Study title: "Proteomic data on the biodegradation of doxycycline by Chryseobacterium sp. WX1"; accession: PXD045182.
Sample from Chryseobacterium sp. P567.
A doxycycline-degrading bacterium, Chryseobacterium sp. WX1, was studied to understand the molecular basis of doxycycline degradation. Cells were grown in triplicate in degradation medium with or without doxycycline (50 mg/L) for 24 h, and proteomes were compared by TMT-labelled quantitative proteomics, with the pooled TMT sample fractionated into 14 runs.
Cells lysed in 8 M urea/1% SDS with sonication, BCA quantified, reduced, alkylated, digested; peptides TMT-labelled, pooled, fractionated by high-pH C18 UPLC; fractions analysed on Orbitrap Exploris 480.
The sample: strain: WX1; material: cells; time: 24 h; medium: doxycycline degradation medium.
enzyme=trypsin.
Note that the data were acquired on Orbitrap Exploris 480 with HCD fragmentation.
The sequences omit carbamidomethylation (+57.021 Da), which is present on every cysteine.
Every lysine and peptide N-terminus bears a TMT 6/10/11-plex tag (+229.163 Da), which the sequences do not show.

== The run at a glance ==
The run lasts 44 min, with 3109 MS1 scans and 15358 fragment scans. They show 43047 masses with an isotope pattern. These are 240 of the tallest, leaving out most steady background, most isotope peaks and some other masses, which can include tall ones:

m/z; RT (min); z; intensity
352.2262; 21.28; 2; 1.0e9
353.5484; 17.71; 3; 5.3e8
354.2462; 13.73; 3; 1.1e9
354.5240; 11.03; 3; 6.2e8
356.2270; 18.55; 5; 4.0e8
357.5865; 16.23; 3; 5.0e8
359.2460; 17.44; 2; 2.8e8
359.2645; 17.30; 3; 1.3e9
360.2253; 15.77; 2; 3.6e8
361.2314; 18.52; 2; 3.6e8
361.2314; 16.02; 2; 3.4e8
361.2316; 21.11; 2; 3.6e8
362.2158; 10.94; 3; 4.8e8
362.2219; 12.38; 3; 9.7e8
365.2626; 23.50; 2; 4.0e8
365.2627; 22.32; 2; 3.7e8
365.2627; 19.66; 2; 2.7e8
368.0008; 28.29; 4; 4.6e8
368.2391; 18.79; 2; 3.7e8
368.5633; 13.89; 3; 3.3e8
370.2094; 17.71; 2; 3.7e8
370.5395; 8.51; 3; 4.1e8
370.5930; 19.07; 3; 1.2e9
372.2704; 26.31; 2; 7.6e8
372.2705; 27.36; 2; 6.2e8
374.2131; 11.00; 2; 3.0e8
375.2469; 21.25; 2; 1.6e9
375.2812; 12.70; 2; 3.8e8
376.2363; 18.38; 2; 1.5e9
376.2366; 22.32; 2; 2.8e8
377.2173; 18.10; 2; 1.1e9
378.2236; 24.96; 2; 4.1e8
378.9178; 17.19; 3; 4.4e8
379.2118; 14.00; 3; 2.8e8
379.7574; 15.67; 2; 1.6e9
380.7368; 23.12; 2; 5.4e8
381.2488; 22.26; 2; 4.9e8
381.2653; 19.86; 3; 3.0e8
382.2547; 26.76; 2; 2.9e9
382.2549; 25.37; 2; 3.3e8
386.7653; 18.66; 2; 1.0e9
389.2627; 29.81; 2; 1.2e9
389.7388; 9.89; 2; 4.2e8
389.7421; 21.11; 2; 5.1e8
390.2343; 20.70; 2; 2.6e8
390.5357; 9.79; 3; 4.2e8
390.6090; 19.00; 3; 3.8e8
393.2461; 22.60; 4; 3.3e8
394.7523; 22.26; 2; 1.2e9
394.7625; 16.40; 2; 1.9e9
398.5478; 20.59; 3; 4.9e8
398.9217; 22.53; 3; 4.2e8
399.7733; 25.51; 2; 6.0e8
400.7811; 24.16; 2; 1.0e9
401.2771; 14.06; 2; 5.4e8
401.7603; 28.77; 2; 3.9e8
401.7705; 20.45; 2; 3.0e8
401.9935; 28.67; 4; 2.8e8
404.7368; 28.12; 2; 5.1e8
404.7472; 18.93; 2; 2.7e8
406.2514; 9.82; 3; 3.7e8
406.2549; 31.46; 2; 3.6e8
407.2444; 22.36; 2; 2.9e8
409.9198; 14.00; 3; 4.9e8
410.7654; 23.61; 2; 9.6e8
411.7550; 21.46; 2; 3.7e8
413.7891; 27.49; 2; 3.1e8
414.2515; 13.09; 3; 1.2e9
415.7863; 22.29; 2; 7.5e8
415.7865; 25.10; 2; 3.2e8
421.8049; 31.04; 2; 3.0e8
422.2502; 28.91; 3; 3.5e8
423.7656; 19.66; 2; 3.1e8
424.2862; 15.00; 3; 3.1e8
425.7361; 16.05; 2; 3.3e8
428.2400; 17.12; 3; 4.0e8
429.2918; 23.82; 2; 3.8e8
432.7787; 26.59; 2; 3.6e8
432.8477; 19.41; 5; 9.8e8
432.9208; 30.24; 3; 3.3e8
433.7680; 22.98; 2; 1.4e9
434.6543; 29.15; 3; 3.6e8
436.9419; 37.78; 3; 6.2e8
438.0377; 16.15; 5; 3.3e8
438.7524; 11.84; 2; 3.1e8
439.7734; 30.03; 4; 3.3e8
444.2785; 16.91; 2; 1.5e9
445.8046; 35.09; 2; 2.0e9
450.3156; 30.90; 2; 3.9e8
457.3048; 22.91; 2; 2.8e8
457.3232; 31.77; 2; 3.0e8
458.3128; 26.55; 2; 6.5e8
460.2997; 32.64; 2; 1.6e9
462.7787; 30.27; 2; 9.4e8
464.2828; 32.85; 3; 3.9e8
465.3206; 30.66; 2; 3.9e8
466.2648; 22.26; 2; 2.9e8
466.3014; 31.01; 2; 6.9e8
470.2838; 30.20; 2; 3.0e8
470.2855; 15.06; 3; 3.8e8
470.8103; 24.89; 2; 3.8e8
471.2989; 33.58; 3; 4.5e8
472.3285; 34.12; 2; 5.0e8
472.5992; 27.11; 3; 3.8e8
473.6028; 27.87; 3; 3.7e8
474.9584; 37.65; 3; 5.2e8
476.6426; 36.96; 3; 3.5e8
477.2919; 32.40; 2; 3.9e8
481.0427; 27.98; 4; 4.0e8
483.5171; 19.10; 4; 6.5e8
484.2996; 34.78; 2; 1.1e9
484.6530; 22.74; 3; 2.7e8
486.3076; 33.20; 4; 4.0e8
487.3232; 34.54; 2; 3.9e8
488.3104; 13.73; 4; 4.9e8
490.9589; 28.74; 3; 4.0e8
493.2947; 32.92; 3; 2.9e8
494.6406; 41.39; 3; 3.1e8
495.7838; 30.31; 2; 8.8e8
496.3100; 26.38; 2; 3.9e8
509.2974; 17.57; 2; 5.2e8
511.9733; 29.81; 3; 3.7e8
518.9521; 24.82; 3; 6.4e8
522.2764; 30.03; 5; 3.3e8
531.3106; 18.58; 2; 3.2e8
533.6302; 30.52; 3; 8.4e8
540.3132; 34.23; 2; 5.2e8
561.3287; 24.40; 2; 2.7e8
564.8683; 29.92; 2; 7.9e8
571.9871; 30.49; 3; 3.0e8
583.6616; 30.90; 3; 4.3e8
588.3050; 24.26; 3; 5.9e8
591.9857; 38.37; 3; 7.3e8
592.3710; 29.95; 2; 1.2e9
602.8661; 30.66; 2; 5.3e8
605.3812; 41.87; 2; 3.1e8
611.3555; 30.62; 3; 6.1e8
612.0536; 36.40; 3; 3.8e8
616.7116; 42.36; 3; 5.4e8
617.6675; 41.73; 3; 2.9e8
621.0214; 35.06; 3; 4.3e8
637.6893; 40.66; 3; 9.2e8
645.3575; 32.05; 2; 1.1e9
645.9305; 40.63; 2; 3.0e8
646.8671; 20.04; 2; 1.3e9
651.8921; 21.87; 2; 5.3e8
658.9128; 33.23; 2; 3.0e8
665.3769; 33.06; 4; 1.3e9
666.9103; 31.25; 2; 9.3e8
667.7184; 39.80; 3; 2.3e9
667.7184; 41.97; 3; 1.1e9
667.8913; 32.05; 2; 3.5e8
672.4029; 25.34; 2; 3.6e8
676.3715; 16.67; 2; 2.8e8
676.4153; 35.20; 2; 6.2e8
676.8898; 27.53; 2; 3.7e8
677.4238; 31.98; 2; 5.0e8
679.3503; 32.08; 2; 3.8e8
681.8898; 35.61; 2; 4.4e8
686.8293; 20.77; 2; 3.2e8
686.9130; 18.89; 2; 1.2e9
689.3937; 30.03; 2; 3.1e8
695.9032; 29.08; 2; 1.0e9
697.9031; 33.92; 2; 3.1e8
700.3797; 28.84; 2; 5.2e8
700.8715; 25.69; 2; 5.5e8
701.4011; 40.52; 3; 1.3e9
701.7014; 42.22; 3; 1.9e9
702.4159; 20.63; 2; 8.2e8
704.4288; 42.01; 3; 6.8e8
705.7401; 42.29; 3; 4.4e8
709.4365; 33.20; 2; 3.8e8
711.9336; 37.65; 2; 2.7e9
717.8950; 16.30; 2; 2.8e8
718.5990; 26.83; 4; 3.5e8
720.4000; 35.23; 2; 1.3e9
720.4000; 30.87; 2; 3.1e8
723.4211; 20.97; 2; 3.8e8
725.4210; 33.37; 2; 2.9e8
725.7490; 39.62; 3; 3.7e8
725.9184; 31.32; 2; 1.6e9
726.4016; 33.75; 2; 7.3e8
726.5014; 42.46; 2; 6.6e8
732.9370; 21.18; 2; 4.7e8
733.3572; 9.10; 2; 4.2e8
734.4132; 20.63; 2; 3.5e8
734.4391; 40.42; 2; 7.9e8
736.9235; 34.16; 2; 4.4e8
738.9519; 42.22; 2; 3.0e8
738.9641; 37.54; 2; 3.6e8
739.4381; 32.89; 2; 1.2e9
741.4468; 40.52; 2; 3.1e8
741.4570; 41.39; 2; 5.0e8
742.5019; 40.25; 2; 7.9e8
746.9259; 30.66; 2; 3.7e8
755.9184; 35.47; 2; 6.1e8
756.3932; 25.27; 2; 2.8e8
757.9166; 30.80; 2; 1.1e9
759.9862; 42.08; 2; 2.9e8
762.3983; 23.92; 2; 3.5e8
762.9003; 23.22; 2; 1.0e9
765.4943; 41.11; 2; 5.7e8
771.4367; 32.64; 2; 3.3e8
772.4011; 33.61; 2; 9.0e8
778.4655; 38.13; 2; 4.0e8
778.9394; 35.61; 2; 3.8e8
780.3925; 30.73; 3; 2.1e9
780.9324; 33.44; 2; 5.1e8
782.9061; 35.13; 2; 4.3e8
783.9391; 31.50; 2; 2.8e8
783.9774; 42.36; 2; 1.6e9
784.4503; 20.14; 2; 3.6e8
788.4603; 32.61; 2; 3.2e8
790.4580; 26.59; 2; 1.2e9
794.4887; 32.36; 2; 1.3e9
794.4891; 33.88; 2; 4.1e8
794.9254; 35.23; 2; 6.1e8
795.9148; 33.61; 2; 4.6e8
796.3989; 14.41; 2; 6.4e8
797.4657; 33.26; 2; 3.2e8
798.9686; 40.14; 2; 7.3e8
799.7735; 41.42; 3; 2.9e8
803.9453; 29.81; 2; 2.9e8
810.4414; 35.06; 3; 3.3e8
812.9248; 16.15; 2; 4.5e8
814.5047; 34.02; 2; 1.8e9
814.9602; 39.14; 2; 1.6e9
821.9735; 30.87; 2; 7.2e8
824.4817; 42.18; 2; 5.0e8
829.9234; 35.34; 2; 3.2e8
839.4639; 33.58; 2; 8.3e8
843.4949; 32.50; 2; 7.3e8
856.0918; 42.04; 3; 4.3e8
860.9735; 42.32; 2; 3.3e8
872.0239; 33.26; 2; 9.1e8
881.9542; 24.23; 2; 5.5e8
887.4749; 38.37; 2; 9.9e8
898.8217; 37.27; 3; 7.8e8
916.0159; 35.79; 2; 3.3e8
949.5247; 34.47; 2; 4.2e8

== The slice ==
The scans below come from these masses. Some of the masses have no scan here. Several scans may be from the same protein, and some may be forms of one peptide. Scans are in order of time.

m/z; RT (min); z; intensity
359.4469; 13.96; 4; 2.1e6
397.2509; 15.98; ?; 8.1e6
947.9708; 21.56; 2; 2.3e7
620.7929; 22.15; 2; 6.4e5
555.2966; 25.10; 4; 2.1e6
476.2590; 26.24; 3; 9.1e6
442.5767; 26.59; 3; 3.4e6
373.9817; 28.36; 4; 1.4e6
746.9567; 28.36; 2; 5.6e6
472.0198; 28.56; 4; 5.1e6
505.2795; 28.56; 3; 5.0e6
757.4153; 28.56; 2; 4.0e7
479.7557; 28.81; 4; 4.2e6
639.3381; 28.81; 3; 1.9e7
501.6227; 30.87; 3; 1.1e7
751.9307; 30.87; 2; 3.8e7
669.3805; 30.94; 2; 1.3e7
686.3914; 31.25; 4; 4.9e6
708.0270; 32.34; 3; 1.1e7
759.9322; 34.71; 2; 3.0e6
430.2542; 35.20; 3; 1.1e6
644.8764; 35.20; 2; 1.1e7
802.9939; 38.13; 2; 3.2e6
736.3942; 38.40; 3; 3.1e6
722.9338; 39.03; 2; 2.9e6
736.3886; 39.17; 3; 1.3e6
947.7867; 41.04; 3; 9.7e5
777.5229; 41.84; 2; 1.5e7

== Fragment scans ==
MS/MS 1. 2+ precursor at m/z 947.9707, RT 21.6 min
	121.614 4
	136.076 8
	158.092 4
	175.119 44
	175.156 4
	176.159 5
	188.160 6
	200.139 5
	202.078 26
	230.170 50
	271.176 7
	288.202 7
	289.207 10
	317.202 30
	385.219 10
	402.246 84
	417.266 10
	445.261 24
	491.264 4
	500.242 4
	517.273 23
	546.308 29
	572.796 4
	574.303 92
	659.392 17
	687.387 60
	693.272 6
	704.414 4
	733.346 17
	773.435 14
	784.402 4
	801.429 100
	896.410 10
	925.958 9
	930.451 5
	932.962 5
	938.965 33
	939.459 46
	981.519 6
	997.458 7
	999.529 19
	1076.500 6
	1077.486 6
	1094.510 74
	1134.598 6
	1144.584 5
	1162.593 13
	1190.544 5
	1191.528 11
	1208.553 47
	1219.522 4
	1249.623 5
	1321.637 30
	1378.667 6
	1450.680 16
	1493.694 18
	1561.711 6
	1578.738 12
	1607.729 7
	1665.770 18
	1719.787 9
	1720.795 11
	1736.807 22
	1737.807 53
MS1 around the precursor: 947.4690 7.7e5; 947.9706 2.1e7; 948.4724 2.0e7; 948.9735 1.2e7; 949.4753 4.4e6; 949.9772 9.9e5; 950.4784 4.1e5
Best candidate: SQEINPTYSEDNIR, near certain, 99%
What each peak is:
- 136.076: imm(Y)
- 158.092: y1-NH3
- 175.119: y1
- 230.170: tag ion
- 271.176: y2-NH3
- 288.202: y2
- 289.207: a1
- 317.202: b1
- 385.219: y3-NH3
- 402.246: y3
- 417.266: a2
- 445.261: b2
- 500.242: y4-NH3
- 517.273: y4
- 546.308: a3
- 574.303: b3
- 659.392: a4
- 687.387: b4
- 693.272: internal PTYSED
- 733.346: y6
- 773.435: a5
- 784.402: b5-NH3
- 801.429: b5
- 896.410: y7
- 938.965: p-H2O++
- 939.459: p-NH3++
- 981.519: b7-H2O
- 997.458: y8
- 999.529: b7
- 1076.500: y9-H2O
- 1077.486: y9-NH3
- 1094.510: y9
- 1134.598: a8
- 1144.584: b8-H2O
- 1162.593: b8
- 1190.544: y10-H2O
- 1191.528: y10-NH3
- 1208.553: y10
- 1249.623: b9
- 1321.637: y11
- 1378.667: b10
- 1450.680: y12
- 1493.694: b11
- 1561.711: y13-NH3
- 1578.738: y13
- 1607.729: b12

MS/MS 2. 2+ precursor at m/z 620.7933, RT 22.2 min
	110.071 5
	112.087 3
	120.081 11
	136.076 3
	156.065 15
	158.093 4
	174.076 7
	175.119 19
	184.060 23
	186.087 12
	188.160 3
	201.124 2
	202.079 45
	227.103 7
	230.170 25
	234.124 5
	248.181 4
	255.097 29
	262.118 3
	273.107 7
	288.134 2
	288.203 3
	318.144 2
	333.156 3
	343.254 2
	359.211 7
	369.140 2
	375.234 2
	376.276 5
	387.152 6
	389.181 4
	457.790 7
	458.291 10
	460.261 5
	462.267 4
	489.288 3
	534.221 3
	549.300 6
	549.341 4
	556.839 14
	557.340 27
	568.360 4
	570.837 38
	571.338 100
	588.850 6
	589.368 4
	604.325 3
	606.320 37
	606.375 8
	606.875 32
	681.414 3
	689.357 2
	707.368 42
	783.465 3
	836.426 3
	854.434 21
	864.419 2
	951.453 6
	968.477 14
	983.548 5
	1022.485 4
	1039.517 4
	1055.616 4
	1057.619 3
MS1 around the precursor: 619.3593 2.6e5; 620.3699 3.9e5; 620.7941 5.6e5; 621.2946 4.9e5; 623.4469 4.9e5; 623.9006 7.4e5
Best candidate: no reliable match

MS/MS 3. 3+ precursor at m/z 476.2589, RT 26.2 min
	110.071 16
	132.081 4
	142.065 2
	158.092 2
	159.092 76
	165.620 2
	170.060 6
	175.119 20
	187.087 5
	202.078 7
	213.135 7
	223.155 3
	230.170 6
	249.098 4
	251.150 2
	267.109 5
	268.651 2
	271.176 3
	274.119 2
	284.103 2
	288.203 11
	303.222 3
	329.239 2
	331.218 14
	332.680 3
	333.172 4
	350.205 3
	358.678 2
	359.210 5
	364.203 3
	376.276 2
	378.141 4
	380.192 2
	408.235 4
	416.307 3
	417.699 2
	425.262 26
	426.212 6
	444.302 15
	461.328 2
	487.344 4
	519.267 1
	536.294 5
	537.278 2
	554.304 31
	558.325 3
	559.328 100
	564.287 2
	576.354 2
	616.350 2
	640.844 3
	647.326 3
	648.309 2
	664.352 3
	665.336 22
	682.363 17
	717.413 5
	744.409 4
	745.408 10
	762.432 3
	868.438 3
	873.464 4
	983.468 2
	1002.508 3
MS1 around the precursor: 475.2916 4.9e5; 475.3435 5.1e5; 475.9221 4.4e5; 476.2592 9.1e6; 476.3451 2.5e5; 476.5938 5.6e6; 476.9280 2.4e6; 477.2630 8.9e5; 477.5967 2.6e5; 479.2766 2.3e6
Best candidate: TLDWQEHIR, near certain, 99%
What each peak is:
- 110.071: imm(H)
- 158.092: y1-NH3
- 159.092: imm(W)
- 175.119: y1
- 213.135: y3++
- 223.155: internal HI-CO
- 230.170: tag ion
- 249.098: internal EH-H2O
- 251.150: internal HI
- 267.109: internal EH
- 268.651: y4-H2O++
- 271.176: y2-NH3
- 288.203: y2
- 303.222: a1
- 331.218: b1
- 332.680: y5-H2O++
- 333.172: y5-NH3++
- 380.192: internal EHI
- 408.235: y3-NH3
- 416.307: a2
- 425.262: y3
- 426.212: y6-NH3++
- 444.302: b2
- 536.294: y4-H2O
- 537.278: y4-NH3
- 554.304: y4
- 559.328: b3
- 664.352: y5-H2O
- 665.336: y5-NH3
- 682.363: y5
- 717.413: a4
- 745.408: b4
- 868.438: y6
- 873.464: b5
- 983.468: y7
- 1002.508: b6

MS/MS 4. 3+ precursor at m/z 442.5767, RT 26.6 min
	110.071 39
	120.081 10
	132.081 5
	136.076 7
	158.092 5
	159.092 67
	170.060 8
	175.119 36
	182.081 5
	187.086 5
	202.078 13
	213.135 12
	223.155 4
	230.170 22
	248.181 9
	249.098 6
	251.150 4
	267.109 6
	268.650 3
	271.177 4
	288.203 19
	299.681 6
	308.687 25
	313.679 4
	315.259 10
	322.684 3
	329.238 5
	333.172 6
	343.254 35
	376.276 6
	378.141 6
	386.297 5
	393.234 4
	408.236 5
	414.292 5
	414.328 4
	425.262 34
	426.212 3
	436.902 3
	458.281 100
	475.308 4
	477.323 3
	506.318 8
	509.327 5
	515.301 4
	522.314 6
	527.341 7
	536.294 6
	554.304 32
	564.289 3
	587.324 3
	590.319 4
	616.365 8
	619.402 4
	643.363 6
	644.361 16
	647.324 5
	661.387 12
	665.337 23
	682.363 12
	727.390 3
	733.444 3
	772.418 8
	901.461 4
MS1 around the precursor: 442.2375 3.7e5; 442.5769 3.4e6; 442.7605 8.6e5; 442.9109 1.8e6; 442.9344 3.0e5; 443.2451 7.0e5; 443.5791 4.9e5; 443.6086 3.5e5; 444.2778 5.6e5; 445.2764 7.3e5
Against scan 3, this peptide measures about 101.05 Da lighter. Shared peaks include that scan's y1, y2, y3, y3++, y4 and y5. Moved by the same mass: scan 3's b2 to 343.254 (b1 here), b3 to 458.281 (b2 here), b4 to 644.361 (b3 here), b5 to 772.418 (b4 here), b6 to 901.461 (b5 here).
Best candidate: LDWQEHIR, near certain, 99%
What each peak is:
- 110.071: imm(H)
- 158.092: y1-NH3
- 159.092: imm(W)
- 175.119: y1
- 213.135: y3++
- 223.155: internal HI-CO
- 230.170: tag ion
- 249.098: internal EH-H2O
- 251.150: internal HI
- 267.109: internal EH
- 268.650: y4-H2O++
- 271.177: y2-NH3
- 288.203: y2
- 315.259: a1
- 333.172: y5-NH3++
- 343.254: b1
- 408.236: y3-NH3
- 425.262: y3
- 426.212: y6-NH3++
- 436.902: p-NH3+++
- 458.281: b2
- 536.294: y4-H2O
- 554.304: y4
- 616.365: a3
- 644.361: b3
- 665.337: y5-NH3
- 682.363: y5
- 772.418: b4
- 901.461: b5

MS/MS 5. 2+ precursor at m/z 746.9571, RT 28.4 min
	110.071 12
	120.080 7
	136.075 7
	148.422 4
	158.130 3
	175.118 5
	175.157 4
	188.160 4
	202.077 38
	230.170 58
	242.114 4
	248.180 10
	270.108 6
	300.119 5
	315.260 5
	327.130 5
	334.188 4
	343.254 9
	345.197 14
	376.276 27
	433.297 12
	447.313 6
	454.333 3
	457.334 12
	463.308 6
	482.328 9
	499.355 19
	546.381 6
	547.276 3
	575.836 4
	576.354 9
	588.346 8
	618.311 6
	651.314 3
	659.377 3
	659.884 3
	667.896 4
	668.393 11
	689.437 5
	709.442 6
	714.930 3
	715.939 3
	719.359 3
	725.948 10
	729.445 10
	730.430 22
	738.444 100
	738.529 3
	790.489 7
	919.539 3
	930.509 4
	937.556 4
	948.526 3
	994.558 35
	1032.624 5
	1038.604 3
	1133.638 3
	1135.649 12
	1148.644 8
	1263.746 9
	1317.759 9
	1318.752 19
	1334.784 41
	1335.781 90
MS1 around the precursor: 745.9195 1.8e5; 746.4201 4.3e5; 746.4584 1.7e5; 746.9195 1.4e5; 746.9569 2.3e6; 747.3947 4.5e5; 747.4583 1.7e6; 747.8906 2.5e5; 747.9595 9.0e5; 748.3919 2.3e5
Best candidate: LRPGMYIGK, near certain, 99%
What each peak is:
- 136.075: imm(Y)
- 230.170: tag ion
- 315.260: a1
- 343.254: b1
- 376.276: y1
- 433.297: y2
- 482.328: b2-NH3
- 499.355: b2
- 546.381: y3
- 575.836: y8++
- 709.442: y4
- 738.444: p-NH3++
- 930.509: b6-NH3
- 994.558: y7
- 1133.638: y8-NH3

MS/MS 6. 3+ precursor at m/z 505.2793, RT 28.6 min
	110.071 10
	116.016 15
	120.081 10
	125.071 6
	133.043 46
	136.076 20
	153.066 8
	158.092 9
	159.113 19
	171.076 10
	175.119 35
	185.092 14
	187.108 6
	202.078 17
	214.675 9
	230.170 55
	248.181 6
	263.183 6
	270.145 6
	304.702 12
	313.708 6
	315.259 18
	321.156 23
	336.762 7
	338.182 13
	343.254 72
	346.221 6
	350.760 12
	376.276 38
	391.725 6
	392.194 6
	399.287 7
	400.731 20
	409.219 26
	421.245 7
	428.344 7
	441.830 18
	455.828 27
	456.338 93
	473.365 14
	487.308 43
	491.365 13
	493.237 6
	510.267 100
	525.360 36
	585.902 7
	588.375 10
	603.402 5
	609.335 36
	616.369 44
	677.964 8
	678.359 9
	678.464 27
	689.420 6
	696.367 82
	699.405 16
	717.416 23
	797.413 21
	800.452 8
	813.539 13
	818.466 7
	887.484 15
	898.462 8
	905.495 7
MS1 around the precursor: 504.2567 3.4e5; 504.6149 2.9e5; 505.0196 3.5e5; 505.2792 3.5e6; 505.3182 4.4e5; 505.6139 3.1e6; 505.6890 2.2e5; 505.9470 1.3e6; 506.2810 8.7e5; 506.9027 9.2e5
Best candidate: IICTTSVTAYR, near certain, 99%
What each peak is:
- 133.043: imm(C(cam))
- 136.076: imm(Y)
- 158.092: y1-NH3
- 159.113: internal SV-CO
- 175.119: y1
- 187.108: internal SV
- 230.170: tag ion
- 315.259: a1
- 321.156: y2-NH3
- 338.182: y2
- 343.254: b1
- 392.194: y3-NH3
- 409.219: y3
- 428.344: a2
- 456.338: b2
- 493.237: y4-NH3
- 510.267: y4
- 588.375: a3
- 609.335: y5
- 616.369: b3
- 678.359: y6-H2O
- 689.420: a4
- 696.367: y6
- 699.405: b4-H2O
- 717.416: b4
- 797.413: y7
- 800.452: b5-H2O
- 818.466: b5
- 887.484: b6-H2O
- 898.462: y8
- 905.495: b6

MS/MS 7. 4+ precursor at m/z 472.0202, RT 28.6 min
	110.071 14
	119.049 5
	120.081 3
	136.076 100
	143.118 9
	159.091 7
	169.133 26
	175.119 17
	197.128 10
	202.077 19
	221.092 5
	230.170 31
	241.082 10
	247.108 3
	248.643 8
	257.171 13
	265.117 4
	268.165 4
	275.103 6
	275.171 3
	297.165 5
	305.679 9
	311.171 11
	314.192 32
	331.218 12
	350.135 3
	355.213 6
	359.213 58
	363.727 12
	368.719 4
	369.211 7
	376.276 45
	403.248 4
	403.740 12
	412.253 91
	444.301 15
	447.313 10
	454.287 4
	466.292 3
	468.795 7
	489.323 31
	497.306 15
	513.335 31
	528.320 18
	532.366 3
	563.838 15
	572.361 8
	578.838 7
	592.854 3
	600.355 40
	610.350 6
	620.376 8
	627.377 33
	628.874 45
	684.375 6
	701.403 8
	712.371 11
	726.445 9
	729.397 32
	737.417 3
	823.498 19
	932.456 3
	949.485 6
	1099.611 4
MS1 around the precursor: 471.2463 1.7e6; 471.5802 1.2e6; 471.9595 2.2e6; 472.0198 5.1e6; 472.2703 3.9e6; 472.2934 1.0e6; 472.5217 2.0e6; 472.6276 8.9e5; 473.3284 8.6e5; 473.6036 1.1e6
Best candidate: ELQEYGLPVNHK, near certain, 99%
What each peak is:
- 110.071: imm(H)
- 136.076: imm(Y)
- 169.133: internal PV-CO
- 197.128: internal PV
- 221.092: internal YG
- 230.170: tag ion
- 257.171: y2++
- 268.165: internal GLP
- 275.171: y5+++
- 305.679: y3-NH3++
- 311.171: internal PVN
- 314.192: y3++
- 331.218: a1
- 350.135: internal EYG
- 355.213: y4-NH3++
- 359.213: b1
- 363.727: y4++
- 376.276: y1
- 403.740: y5-NH3++
- 412.253: y5++
- 444.301: a2
- 454.287: b2-H2O
- 468.795: y6++
- 497.306: y7++
- 513.335: y2
- 572.361: a3
- 578.838: y8++
- 600.355: b3
- 610.350: y3-NH3
- 627.377: y3
- 701.403: a4
- 712.371: b4-NH3
- 726.445: y4
- 729.397: b4
- 823.498: y5
- 932.456: b6-NH3
- 949.485: b6

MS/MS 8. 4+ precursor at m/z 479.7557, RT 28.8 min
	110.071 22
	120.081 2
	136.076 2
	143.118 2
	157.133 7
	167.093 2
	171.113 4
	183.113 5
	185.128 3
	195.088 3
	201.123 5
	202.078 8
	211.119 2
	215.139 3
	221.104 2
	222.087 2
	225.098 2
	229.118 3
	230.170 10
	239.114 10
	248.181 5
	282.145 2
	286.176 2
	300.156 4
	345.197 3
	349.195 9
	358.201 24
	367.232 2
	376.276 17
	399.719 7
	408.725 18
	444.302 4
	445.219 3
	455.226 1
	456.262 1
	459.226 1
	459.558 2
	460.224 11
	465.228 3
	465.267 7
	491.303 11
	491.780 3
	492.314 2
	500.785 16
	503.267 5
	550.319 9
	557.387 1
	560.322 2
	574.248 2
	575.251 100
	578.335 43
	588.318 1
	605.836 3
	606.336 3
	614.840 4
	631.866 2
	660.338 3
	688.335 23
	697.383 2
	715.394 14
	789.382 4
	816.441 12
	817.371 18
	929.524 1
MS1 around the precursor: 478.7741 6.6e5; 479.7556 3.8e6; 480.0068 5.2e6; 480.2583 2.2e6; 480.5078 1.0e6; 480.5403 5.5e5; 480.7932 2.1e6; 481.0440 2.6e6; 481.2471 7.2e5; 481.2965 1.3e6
Best candidate: DDDIEVAITHSDK, near certain, 99%
What each peak is:
- 110.071: imm(H)
- 143.118: internal VA-CO
- 157.133: internal AI-CO
- 171.113: internal VA
- 185.128: internal AI
- 201.123: internal DI-CO
- 211.119: internal TH-CO
- 215.139: internal IT
- 221.104: internal TH-H2O
- 225.098: internal HS
- 229.118: internal DI
- 230.170: tag ion
- 239.114: internal TH
- 282.145: internal EVA-H2O
- 286.176: internal AIT
- 300.156: internal EVA
- 345.197: b1
- 349.195: y4-H2O++
- 358.201: y4++
- 376.276: y1
- 399.719: y5-H2O++
- 408.725: y5++
- 456.262: y6-H2O++
- 460.224: b2
- 465.267: y6++
- 491.303: y2
- 491.780: y7-H2O++
- 500.785: y7++
- 550.319: y8++
- 560.322: y3-H2O
- 575.251: b3
- 578.335: y3
- 605.836: y9-H2O++
- 606.336: y9-H2O++ iso1
- 614.840: y9++
- 660.338: a4
- 688.335: b4
- 697.383: y4-H2O
- 715.394: y4
- 789.382: a5
- 816.441: y5
- 817.371: b5
- 929.524: y6

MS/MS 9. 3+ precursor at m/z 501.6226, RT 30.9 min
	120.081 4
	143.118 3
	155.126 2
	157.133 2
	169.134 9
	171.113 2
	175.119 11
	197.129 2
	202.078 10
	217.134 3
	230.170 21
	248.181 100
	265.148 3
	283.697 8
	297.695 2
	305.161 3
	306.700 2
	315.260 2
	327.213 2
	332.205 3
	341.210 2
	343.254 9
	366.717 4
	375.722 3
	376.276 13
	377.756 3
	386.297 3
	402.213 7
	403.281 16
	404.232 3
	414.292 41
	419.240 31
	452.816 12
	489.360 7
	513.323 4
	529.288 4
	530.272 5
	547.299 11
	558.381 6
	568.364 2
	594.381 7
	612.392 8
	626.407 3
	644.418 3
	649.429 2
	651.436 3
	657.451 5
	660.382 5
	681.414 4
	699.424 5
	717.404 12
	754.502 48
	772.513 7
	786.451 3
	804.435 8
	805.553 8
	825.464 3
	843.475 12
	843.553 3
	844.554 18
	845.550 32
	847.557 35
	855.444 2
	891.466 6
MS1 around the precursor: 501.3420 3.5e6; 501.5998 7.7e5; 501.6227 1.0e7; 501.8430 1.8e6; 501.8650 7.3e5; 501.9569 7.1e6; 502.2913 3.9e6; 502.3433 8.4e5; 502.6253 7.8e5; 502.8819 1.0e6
Best candidate: LAPTSSGLQPFR, near certain, 99%
What each peak is:
- 120.081: imm(F)
- 175.119: y1
- 230.170: tag ion
- 305.161: y2-NH3
- 315.260: a1
- 343.254: b1
- 386.297: a2
- 402.213: y3-NH3
- 414.292: b2
- 419.240: y3
- 529.288: y4-H2O
- 530.272: y4-NH3
- 547.299: y4
- 594.381: b4-H2O
- 612.392: b4
- 660.382: y5
- 681.414: b5-H2O
- 699.424: b5
- 717.404: y6
- 786.451: b6
- 804.435: y7
- 825.464: b7-H2O
- 843.475: b7
- 891.466: y8

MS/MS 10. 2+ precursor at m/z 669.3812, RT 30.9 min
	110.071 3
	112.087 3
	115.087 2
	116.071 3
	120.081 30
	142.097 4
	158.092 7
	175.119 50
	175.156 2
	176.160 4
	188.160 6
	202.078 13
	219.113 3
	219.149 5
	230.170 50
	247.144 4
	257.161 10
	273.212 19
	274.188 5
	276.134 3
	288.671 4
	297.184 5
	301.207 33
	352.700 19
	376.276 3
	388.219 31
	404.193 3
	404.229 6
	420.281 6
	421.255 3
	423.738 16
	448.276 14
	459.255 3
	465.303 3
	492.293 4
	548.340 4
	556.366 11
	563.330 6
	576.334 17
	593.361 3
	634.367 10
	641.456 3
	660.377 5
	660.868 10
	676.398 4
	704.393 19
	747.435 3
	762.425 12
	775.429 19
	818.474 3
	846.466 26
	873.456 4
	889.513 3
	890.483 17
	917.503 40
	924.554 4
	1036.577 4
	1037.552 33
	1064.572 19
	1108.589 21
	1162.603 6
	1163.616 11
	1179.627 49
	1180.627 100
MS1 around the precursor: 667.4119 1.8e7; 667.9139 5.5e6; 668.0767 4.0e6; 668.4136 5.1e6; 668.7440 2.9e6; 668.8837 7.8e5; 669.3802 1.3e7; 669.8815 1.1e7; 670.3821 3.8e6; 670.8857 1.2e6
Best candidate: AFQQAAAFVR, near certain, 99%
What each peak is:
- 112.087: imm(R-NH3)
- 120.081: imm(F)
- 158.092: y1-NH3
- 175.119: y1
- 219.113: internal AF
- 219.149: internal FV-CO
- 230.170: tag ion
- 247.144: internal FV
- 257.161: y2-NH3
- 273.212: a1
- 274.188: y2
- 276.134: internal FQ
- 301.207: b1
- 404.193: internal FQQ
- 404.229: y3-NH3
- 420.281: a2
- 421.255: y3
- 448.276: b2
- 492.293: y4
- 548.340: a3
- 563.330: y5
- 576.334: b3
- 634.367: y6
- 660.377: p-H2O++
- 660.868: p-NH3++
- 676.398: a4
- 704.393: b4
- 747.435: a5
- 762.425: y7
- 775.429: b5
- 818.474: a6
- 846.466: b6
- 873.456: y8-NH3
- 889.513: a7
- 890.483: y8
- 917.503: b7
- 1036.577: a8
- 1037.552: y9
- 1064.572: b8

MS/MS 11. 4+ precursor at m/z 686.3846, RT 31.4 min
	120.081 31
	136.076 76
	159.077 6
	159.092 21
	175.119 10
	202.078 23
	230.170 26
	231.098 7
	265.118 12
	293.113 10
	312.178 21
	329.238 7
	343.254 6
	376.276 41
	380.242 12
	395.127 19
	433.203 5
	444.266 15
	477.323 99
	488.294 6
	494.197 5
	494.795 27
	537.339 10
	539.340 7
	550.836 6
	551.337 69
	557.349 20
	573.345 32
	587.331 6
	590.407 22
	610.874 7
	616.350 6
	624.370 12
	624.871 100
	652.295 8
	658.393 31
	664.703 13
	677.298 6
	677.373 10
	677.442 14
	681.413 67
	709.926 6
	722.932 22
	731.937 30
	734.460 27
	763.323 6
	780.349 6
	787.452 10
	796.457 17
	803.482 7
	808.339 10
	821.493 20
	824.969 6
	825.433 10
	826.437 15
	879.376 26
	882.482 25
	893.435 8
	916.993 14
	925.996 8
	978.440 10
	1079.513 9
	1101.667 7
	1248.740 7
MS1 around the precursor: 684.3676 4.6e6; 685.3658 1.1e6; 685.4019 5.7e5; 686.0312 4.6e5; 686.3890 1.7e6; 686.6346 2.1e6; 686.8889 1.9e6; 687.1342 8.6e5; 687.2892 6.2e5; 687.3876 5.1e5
Best candidate: KGDTQIFITEGDSASGSITK, near certain, 99%
What each peak is:
- 120.081: imm(F)
- 159.077: internal SA
- 230.170: tag ion
- 231.098: internal TE
- 376.276: y1
- 380.242: b3++
- 477.323: y2
- 494.795: b5++
- 551.337: b6++
- 590.407: y3
- 624.871: b7++
- 677.442: y4
- 681.413: b8++
- 722.932: b9-H2O++
- 731.937: b9++
- 734.460: y5
- 787.452: b10-H2O++
- 796.457: b10++
- 803.482: y6-H2O
- 821.493: y6
- 824.969: b11++
- 882.482: b12++
- 916.993: b13-H2O++
- 925.996: b13++
- 1101.667: b6
- 1248.740: b7

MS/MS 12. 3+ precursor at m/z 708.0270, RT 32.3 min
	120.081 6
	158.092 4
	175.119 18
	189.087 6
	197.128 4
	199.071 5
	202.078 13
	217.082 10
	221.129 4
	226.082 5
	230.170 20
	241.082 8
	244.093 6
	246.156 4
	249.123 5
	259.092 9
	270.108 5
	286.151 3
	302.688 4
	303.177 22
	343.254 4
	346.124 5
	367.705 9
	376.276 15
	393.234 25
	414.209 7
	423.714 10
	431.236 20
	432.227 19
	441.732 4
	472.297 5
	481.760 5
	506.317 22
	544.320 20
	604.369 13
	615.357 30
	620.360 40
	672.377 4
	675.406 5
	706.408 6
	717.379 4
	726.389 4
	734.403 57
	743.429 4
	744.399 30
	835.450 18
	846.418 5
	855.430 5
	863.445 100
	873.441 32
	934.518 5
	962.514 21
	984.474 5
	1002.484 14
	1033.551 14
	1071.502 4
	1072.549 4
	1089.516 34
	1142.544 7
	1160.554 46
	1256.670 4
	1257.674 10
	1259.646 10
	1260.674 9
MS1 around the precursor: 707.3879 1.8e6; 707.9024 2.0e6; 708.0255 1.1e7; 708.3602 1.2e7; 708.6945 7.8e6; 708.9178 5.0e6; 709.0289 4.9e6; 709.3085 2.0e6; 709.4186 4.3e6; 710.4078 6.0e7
Best candidate: YLNDQVASEEEALQGAR, near certain, 99%
What each peak is:
- 158.092: y1-NH3
- 175.119: y1
- 189.087: internal SE-CO
- 199.071: internal SE-H2O
- 217.082: internal SE
- 230.170: tag ion
- 241.082: internal EE-H2O
- 244.093: internal DQ
- 246.156: y2
- 259.092: internal EE
- 286.151: y3-NH3
- 303.177: y3
- 346.124: internal SEE
- 393.234: b1
- 414.209: y4-NH3
- 431.236: y4
- 506.317: b2
- 544.320: y5
- 615.357: y6
- 620.360: b3
- 717.379: b4-H2O
- 726.389: y7-H2O
- 744.399: y7
- 835.450: a5
- 846.418: b5-NH3
- 855.430: y8-H2O
- 863.445: b5
- 873.441: y8
- 934.518: a6
- 962.514: b6
- 984.474: y9-H2O
- 1002.484: y9
- 1033.551: b7
- 1071.502: y10-H2O
- 1089.516: y10
- 1142.544: y11-H2O
- 1160.554: y11

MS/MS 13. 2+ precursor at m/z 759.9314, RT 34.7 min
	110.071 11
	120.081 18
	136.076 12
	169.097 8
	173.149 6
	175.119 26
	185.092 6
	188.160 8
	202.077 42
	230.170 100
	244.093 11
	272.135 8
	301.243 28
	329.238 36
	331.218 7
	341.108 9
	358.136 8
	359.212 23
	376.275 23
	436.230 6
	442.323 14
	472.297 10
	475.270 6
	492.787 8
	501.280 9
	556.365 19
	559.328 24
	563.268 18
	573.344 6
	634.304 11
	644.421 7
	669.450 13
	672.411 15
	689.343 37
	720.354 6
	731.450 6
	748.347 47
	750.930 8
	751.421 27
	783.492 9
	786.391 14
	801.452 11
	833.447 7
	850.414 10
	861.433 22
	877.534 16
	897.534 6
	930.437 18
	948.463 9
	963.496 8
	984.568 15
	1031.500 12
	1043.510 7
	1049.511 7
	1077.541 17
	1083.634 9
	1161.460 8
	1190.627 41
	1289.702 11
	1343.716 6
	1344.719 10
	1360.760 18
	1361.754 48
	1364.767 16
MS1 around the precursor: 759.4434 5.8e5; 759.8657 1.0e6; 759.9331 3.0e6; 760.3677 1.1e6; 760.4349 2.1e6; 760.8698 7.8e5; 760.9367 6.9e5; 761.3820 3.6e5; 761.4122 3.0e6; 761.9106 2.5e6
Best candidate: VLNLNNSVFNR, near certain, 99%
What each peak is:
- 120.081: imm(F)
- 175.119: y1
- 230.170: tag ion
- 272.135: y2-NH3
- 301.243: a1
- 329.238: b1
- 436.230: y3
- 442.323: b2
- 556.365: b3
- 669.450: b4
- 750.930: p-H2O++
- 751.421: p-NH3++
- 783.492: b5
- 850.414: y7
- 897.534: b6
- 963.496: y8
- 984.568: b7
- 1077.541: y9
- 1083.634: b8
- 1190.627: y10

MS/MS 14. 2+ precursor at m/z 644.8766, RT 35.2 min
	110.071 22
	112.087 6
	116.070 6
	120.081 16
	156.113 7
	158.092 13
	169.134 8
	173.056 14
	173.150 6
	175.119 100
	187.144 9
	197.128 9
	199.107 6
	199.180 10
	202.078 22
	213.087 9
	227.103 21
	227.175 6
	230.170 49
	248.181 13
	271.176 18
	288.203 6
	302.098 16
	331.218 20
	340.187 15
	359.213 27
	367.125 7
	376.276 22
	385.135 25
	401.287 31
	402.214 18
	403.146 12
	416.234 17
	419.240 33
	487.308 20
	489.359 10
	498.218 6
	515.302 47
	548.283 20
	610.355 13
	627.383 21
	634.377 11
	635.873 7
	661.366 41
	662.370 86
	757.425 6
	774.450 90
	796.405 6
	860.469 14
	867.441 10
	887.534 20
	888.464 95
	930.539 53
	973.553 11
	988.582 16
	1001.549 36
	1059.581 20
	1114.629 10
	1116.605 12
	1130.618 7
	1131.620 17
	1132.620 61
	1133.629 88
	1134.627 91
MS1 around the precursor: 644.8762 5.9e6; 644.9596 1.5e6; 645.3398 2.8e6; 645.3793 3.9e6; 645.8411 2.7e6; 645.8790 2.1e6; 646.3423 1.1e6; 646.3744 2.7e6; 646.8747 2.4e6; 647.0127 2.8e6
Best candidate: EGVFPEIIR, near certain, 99%
What each peak is:
- 112.087: imm(R-NH3)
- 120.081: imm(F)
- 158.092: y1-NH3
- 175.119: y1
- 199.107: internal PE-CO
- 199.180: internal II-CO
- 227.103: internal PE
- 227.175: internal II
- 230.170: tag ion
- 271.176: y2-NH3
- 288.203: y2
- 331.218: a1
- 340.187: internal PEI
- 359.213: b1
- 401.287: y3
- 416.234: b2
- 487.308: a3
- 515.302: b3
- 610.355: y5-NH3
- 627.383: y5
- 634.377: a4
- 635.873: p-H2O++
- 662.370: b4
- 757.425: y6-NH3
- 774.450: y6
- 860.469: a6
- 888.464: b6
- 930.539: y8
- 973.553: a7
- 1001.549: b7
- 1114.629: b8

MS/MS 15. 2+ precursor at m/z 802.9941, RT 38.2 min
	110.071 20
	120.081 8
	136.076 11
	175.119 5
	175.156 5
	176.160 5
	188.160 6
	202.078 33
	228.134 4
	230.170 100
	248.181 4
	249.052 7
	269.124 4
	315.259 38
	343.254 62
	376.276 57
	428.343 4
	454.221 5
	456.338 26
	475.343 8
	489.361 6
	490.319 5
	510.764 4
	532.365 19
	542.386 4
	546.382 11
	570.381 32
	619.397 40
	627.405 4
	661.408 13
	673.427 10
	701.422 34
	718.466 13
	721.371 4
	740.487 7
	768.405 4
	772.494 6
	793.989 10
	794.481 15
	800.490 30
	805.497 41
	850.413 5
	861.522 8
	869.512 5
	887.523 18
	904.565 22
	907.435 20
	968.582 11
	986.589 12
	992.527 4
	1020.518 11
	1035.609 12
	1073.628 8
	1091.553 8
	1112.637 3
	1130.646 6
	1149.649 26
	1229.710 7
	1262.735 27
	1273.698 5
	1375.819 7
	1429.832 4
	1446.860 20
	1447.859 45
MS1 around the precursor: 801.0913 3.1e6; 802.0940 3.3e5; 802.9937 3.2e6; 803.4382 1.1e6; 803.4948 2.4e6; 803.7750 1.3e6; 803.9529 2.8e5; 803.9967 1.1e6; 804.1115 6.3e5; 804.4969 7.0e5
Best candidate: IINMVSVSGVK, near certain, 99%
What each peak is:
- 228.134: internal IN
- 230.170: tag ion
- 315.259: a1
- 343.254: b1
- 376.276: y1
- 428.343: a2
- 456.338: b2
- 475.343: y2
- 532.365: y3
- 542.386: a3
- 570.381: b3
- 619.397: y4
- 673.427: a4
- 701.422: b4
- 718.466: y5
- 772.494: a5
- 793.989: p-H2O++
- 794.481: p-NH3++
- 800.490: b5
- 805.497: y6
- 869.512: b6-H2O
- 887.523: b6
- 904.565: y7
- 968.582: b7-H2O
- 986.589: b7
- 1035.609: y8
- 1073.628: b8
- 1112.637: b9-H2O
- 1130.646: b9
- 1149.649: y9
- 1229.710: b10
- 1262.735: y10

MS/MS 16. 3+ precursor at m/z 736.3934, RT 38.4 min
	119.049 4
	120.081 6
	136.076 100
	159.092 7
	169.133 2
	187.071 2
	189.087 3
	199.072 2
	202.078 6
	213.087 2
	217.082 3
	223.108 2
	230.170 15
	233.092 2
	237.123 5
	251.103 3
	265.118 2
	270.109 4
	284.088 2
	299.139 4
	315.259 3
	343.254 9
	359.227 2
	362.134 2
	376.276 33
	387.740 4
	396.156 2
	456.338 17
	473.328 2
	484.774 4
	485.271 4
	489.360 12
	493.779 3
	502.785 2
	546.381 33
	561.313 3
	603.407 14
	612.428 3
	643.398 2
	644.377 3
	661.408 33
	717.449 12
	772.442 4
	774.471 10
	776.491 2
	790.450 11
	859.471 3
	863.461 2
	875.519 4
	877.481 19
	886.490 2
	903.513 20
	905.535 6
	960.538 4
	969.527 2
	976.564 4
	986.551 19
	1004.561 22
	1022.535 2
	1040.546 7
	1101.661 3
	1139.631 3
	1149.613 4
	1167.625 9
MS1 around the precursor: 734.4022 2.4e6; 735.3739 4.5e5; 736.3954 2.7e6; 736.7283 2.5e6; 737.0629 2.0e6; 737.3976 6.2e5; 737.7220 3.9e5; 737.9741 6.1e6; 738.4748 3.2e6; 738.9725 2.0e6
Best candidate: ILFNGETYYSEN[Deamidated]GLK, near certain, 99%
What each peak is:
- 120.081: imm(F)
- 136.076: imm(Y)
- 187.071: internal GE
- 189.087: internal SE-CO
- 199.072: internal SE-H2O
- 217.082: internal SE
- 223.108: internal YS-CO
- 230.170: tag ion
- 233.092: internal YS-H2O
- 237.123: internal TY-CO
- 251.103: internal YS
- 265.118: internal TY
- 315.259: a1
- 343.254: b1
- 376.276: y1
- 456.338: b2
- 489.360: y2
- 546.381: y3
- 603.407: b3
- 643.398: y4-H2O
- 644.377: y4-NH3
- 661.408: y4
- 717.449: b4
- 772.442: y5-H2O
- 774.471: b5
- 790.450: y5
- 859.471: y6-H2O
- 875.519: a6
- 877.481: y6
- 886.490: b6-NH3
- 903.513: b6
- 976.564: a7
- 986.551: b7-H2O
- 1004.561: b7
- 1022.535: y7-H2O
- 1040.546: y7
- 1139.631: a8
- 1149.613: b8-H2O
- 1167.625: b8

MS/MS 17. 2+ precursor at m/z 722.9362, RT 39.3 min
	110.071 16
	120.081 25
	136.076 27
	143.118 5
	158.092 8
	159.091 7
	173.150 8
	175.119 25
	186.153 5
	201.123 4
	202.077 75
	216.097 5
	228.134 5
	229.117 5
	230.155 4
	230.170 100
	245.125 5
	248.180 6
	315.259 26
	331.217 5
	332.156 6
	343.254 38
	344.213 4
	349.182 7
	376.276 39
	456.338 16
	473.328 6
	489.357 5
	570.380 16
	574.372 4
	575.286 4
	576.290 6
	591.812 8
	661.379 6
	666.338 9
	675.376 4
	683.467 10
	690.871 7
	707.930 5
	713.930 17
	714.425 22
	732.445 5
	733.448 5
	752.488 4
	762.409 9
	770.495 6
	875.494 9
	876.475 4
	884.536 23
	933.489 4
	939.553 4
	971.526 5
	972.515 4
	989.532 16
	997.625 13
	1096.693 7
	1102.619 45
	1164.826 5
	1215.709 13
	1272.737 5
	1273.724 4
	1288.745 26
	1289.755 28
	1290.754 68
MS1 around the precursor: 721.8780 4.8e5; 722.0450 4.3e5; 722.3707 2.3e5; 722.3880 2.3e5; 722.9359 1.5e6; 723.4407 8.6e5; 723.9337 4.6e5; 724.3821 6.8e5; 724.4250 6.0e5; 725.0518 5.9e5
Best candidate: ILNLSNIVSSR, near certain, 99%
What each peak is:
- 158.092: y1-NH3
- 175.119: y1
- 230.170: tag ion
- 245.125: y2-NH3
- 315.259: a1
- 332.156: y3-NH3
- 343.254: b1
- 349.182: y3
- 456.338: b2
- 570.380: b3
- 675.376: y6
- 683.467: b4
- 713.930: p-H2O++
- 714.425: p-NH3++
- 752.488: b5-H2O
- 762.409: y7
- 770.495: b5
- 875.494: y8
- 884.536: b6
- 971.526: y9-H2O
- 972.515: y9-NH3
- 989.532: y9
- 997.625: b7
- 1096.693: b8
- 1102.619: y10

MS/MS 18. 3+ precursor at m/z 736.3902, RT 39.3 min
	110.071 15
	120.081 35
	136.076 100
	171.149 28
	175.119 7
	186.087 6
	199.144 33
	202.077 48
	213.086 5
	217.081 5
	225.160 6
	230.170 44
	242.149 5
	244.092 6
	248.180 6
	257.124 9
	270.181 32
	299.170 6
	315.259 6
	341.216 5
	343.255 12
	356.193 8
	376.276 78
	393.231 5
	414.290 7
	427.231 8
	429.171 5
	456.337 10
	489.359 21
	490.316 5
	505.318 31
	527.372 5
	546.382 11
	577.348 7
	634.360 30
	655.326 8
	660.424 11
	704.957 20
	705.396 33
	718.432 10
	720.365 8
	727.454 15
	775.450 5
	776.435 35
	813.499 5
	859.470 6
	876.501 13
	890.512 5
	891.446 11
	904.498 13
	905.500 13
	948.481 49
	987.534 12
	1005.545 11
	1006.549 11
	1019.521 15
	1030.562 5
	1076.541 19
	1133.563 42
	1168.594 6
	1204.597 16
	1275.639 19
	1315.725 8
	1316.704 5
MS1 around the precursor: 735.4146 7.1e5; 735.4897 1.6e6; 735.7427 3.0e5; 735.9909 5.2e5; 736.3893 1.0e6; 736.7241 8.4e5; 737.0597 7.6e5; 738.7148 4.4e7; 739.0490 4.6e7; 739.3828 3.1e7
The same precursor as scan 16. A modification may sit on another residue here, which would move the fragments between the two sites. Recurring here: that scan's b1, b2, y1, y2 and y3.
Best candidate: ILFN[Deamidated]GETYYSENGLK, near certain, 98%
What each peak is:
- 120.081: imm(F)
- 136.076: imm(Y)
- 230.170: tag ion
- 315.259: a1
- 343.255: b1
- 376.276: y1
- 456.337: b2
- 489.359: y2
- 546.382: y3
- 660.424: y4
- 718.432: b4
- 775.450: b5
- 859.470: y6-NH3
- 876.501: y6
- 904.498: b6
- 905.500: b6 iso1
- 987.534: b7-H2O
- 1005.545: b7
- 1006.549: b7 iso1

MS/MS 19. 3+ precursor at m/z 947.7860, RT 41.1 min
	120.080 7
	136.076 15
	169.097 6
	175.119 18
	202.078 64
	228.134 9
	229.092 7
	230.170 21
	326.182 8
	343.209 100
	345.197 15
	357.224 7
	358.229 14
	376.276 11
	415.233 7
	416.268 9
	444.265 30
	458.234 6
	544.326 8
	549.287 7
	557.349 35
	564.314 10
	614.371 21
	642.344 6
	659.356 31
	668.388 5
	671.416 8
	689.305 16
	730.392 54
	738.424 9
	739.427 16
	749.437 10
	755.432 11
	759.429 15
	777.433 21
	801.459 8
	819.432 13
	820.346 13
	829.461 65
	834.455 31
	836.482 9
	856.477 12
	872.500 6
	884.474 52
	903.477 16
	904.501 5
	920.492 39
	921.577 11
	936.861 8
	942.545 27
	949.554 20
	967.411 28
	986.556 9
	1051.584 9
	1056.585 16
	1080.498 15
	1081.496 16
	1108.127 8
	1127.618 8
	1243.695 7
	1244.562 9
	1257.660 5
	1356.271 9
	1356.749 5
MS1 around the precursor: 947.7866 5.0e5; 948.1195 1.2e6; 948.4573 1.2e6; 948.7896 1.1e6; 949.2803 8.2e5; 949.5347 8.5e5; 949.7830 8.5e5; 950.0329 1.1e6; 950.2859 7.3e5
Best candidate: NSIDAVLNAENNNYIFMCADPAR, near certain, 99%
What each peak is:
- 120.080: imm(F)
- 136.076: imm(Y)
- 175.119: y1
- 230.170: tag ion
- 326.182: y3-NH3
- 343.209: y3
- 458.234: y4
- 544.326: b3
- 659.356: b4
- 689.305: y6
- 730.392: b5
- 820.346: y7
- 829.461: b6
- 942.545: b7
- 967.411: y8
- 1056.585: b8
- 1080.498: y9
- 1081.496: y9 iso1
- 1127.618: b9

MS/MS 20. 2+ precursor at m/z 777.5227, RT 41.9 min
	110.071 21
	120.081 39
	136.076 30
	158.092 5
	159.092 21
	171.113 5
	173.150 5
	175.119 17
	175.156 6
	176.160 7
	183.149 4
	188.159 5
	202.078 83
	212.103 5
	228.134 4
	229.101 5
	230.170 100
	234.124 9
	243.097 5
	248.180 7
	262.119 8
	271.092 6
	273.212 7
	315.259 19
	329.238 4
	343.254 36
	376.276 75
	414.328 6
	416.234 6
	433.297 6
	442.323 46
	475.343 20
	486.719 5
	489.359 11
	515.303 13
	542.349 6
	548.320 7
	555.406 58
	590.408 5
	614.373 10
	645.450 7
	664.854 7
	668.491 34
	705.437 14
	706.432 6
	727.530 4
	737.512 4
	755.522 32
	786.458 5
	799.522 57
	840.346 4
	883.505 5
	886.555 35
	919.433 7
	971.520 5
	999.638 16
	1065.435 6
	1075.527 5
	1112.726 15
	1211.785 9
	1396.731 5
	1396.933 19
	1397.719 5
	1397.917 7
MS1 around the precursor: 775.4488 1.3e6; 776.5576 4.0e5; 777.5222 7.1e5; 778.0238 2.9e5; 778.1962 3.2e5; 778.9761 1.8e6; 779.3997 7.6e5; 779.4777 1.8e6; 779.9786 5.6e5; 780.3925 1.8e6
Best candidate: LVLLSPGGIVK, near certain, 99%
What each peak is:
- 171.113: internal GI
- 212.103: internal PGG
- 228.134: internal GGI
- 230.170: tag ion
- 315.259: a1
- 343.254: b1
- 376.276: y1
- 414.328: a2
- 442.323: b2
- 475.343: y2
- 555.406: b3
- 645.450: y4
- 668.491: b4
- 727.530: a5
- 737.512: b5-H2O
- 755.522: b5
- 799.522: y6
- 886.555: y7
- 999.638: y8
- 1112.726: y9
- 1211.785: y10

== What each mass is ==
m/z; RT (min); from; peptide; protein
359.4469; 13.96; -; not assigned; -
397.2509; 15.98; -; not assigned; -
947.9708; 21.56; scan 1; SQEINPTYSEDNIR; DNA topoisomerase (ATP-hydrolyzing) (A0A0N0ZYD3)
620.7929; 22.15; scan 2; not assigned; -
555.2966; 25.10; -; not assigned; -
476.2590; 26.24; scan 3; TLDWQEHIR; DNA topoisomerase (ATP-hydrolyzing) (A0A0N0ZYD3)
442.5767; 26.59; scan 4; LDWQEHIR; DNA topoisomerase (ATP-hydrolyzing) (A0A0N0ZYD3)
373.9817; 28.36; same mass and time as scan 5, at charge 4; LRPGMYIGK; DNA topoisomerase (ATP-hydrolyzing) (A0A0N0ZYD3)
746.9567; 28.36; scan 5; LRPGMYIGK; DNA topoisomerase (ATP-hydrolyzing) (A0A0N0ZYD3)
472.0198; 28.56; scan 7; ELQEYGLPVNHK; AAA family ATPase (A0A411DLA8)
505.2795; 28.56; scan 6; IICTTSVTAYR; SDR family oxidoreductase (A0A411DM69)
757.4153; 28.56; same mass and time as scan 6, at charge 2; IICTTSVTAYR; SDR family oxidoreductase (A0A411DM69)
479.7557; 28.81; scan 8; DDDIEVAITHSDK; DNA topoisomerase (ATP-hydrolyzing) (A0A0N0ZYD3) (or a close relative)
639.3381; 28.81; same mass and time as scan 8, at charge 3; DDDIEVAITHSDK; DNA topoisomerase (ATP-hydrolyzing) (A0A0N0ZYD3) (or a close relative)
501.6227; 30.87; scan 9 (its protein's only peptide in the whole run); LAPTSSGLQPFR; NAD(P)H-dependent oxidoreductase (A0A411DLQ3) (rests on one peptide)
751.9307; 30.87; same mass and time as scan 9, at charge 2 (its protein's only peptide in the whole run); LAPTSSGLQPFR; NAD(P)H-dependent oxidoreductase (A0A411DLQ3) (rests on one peptide)
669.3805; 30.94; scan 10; AFQQAAAFVR; RNA-binding transcriptional accessory protein (A0AAD0YU47)
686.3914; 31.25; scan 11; KGDTQIFITEGDSASGSITK; DNA topoisomerase (ATP-hydrolyzing) (A0A0N0ZYD3)
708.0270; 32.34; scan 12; YLNDQVASEEEALQGAR; a variant or close relative of RNA-binding transcriptional accessory protein (A0AAD0YU47)
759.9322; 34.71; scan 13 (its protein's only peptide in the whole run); VLNLNNSVFNR; Dyp-type peroxidase (A0A411DP59) (rests on one peptide)
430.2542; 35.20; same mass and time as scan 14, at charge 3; EGVFPEIIR; SDR family oxidoreductase (A0A411DM69)
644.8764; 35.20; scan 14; EGVFPEIIR; SDR family oxidoreductase (A0A411DM69)
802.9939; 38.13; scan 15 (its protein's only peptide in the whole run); IINMVSVSGVK; 3-ketoacyl-ACP reductase (A0A0N0IWE6) (rests on one peptide)
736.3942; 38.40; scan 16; ILFNGETYYSEN[Deamidated]GLK; DNA topoisomerase (ATP-hydrolyzing) (A0A0N0ZYD3)
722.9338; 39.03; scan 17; ILNLSNIVSSR; AAA family ATPase (A0A411DLA8)
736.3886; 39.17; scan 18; ILFN[Deamidated]GETYYSENGLK; DNA topoisomerase (ATP-hydrolyzing) (A0A0N0ZYD3)
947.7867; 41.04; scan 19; NSIDAVLNAENNNYIFMCADPAR; mltG
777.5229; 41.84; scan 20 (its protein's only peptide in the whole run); LVLLSPGGIVK; Alpha/beta hydrolase (A0A411DKM3) (rests on one peptide)

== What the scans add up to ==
- Scans 1, 3, 4, 5, 8, 11, 16 and 18: 7 peptides of DNA topoisomerase (ATP-hydrolyzing) (AOB46_00075, A0A0N0ZYD3, Chryseobacterium indologenes). These scans cover residues 2-33, 201-215, 235-247 and 406-425 of its 628 residues. 1 of the peptides could also come from a close relative.
- Scans 6 and 14: 2 peptides of SDR family oxidoreductase (EU348_09790, A0A411DM69, Chryseobacterium indologenes). These scans cover residues 16-24 and 166-176 of its 277 residues.
- Scans 7 and 17: 2 peptides of AAA family ATPase (EU348_08175, A0A411DLA8, Chryseobacterium indologenes). These scans cover residues 41-52 and 80-90 of its 239 residues.
- Scans 10 and 12: 2 peptides of RNA-binding transcriptional accessory protein (EG352_05060, A0AAD0YU47, Chryseobacterium indologenes) or of its close relatives.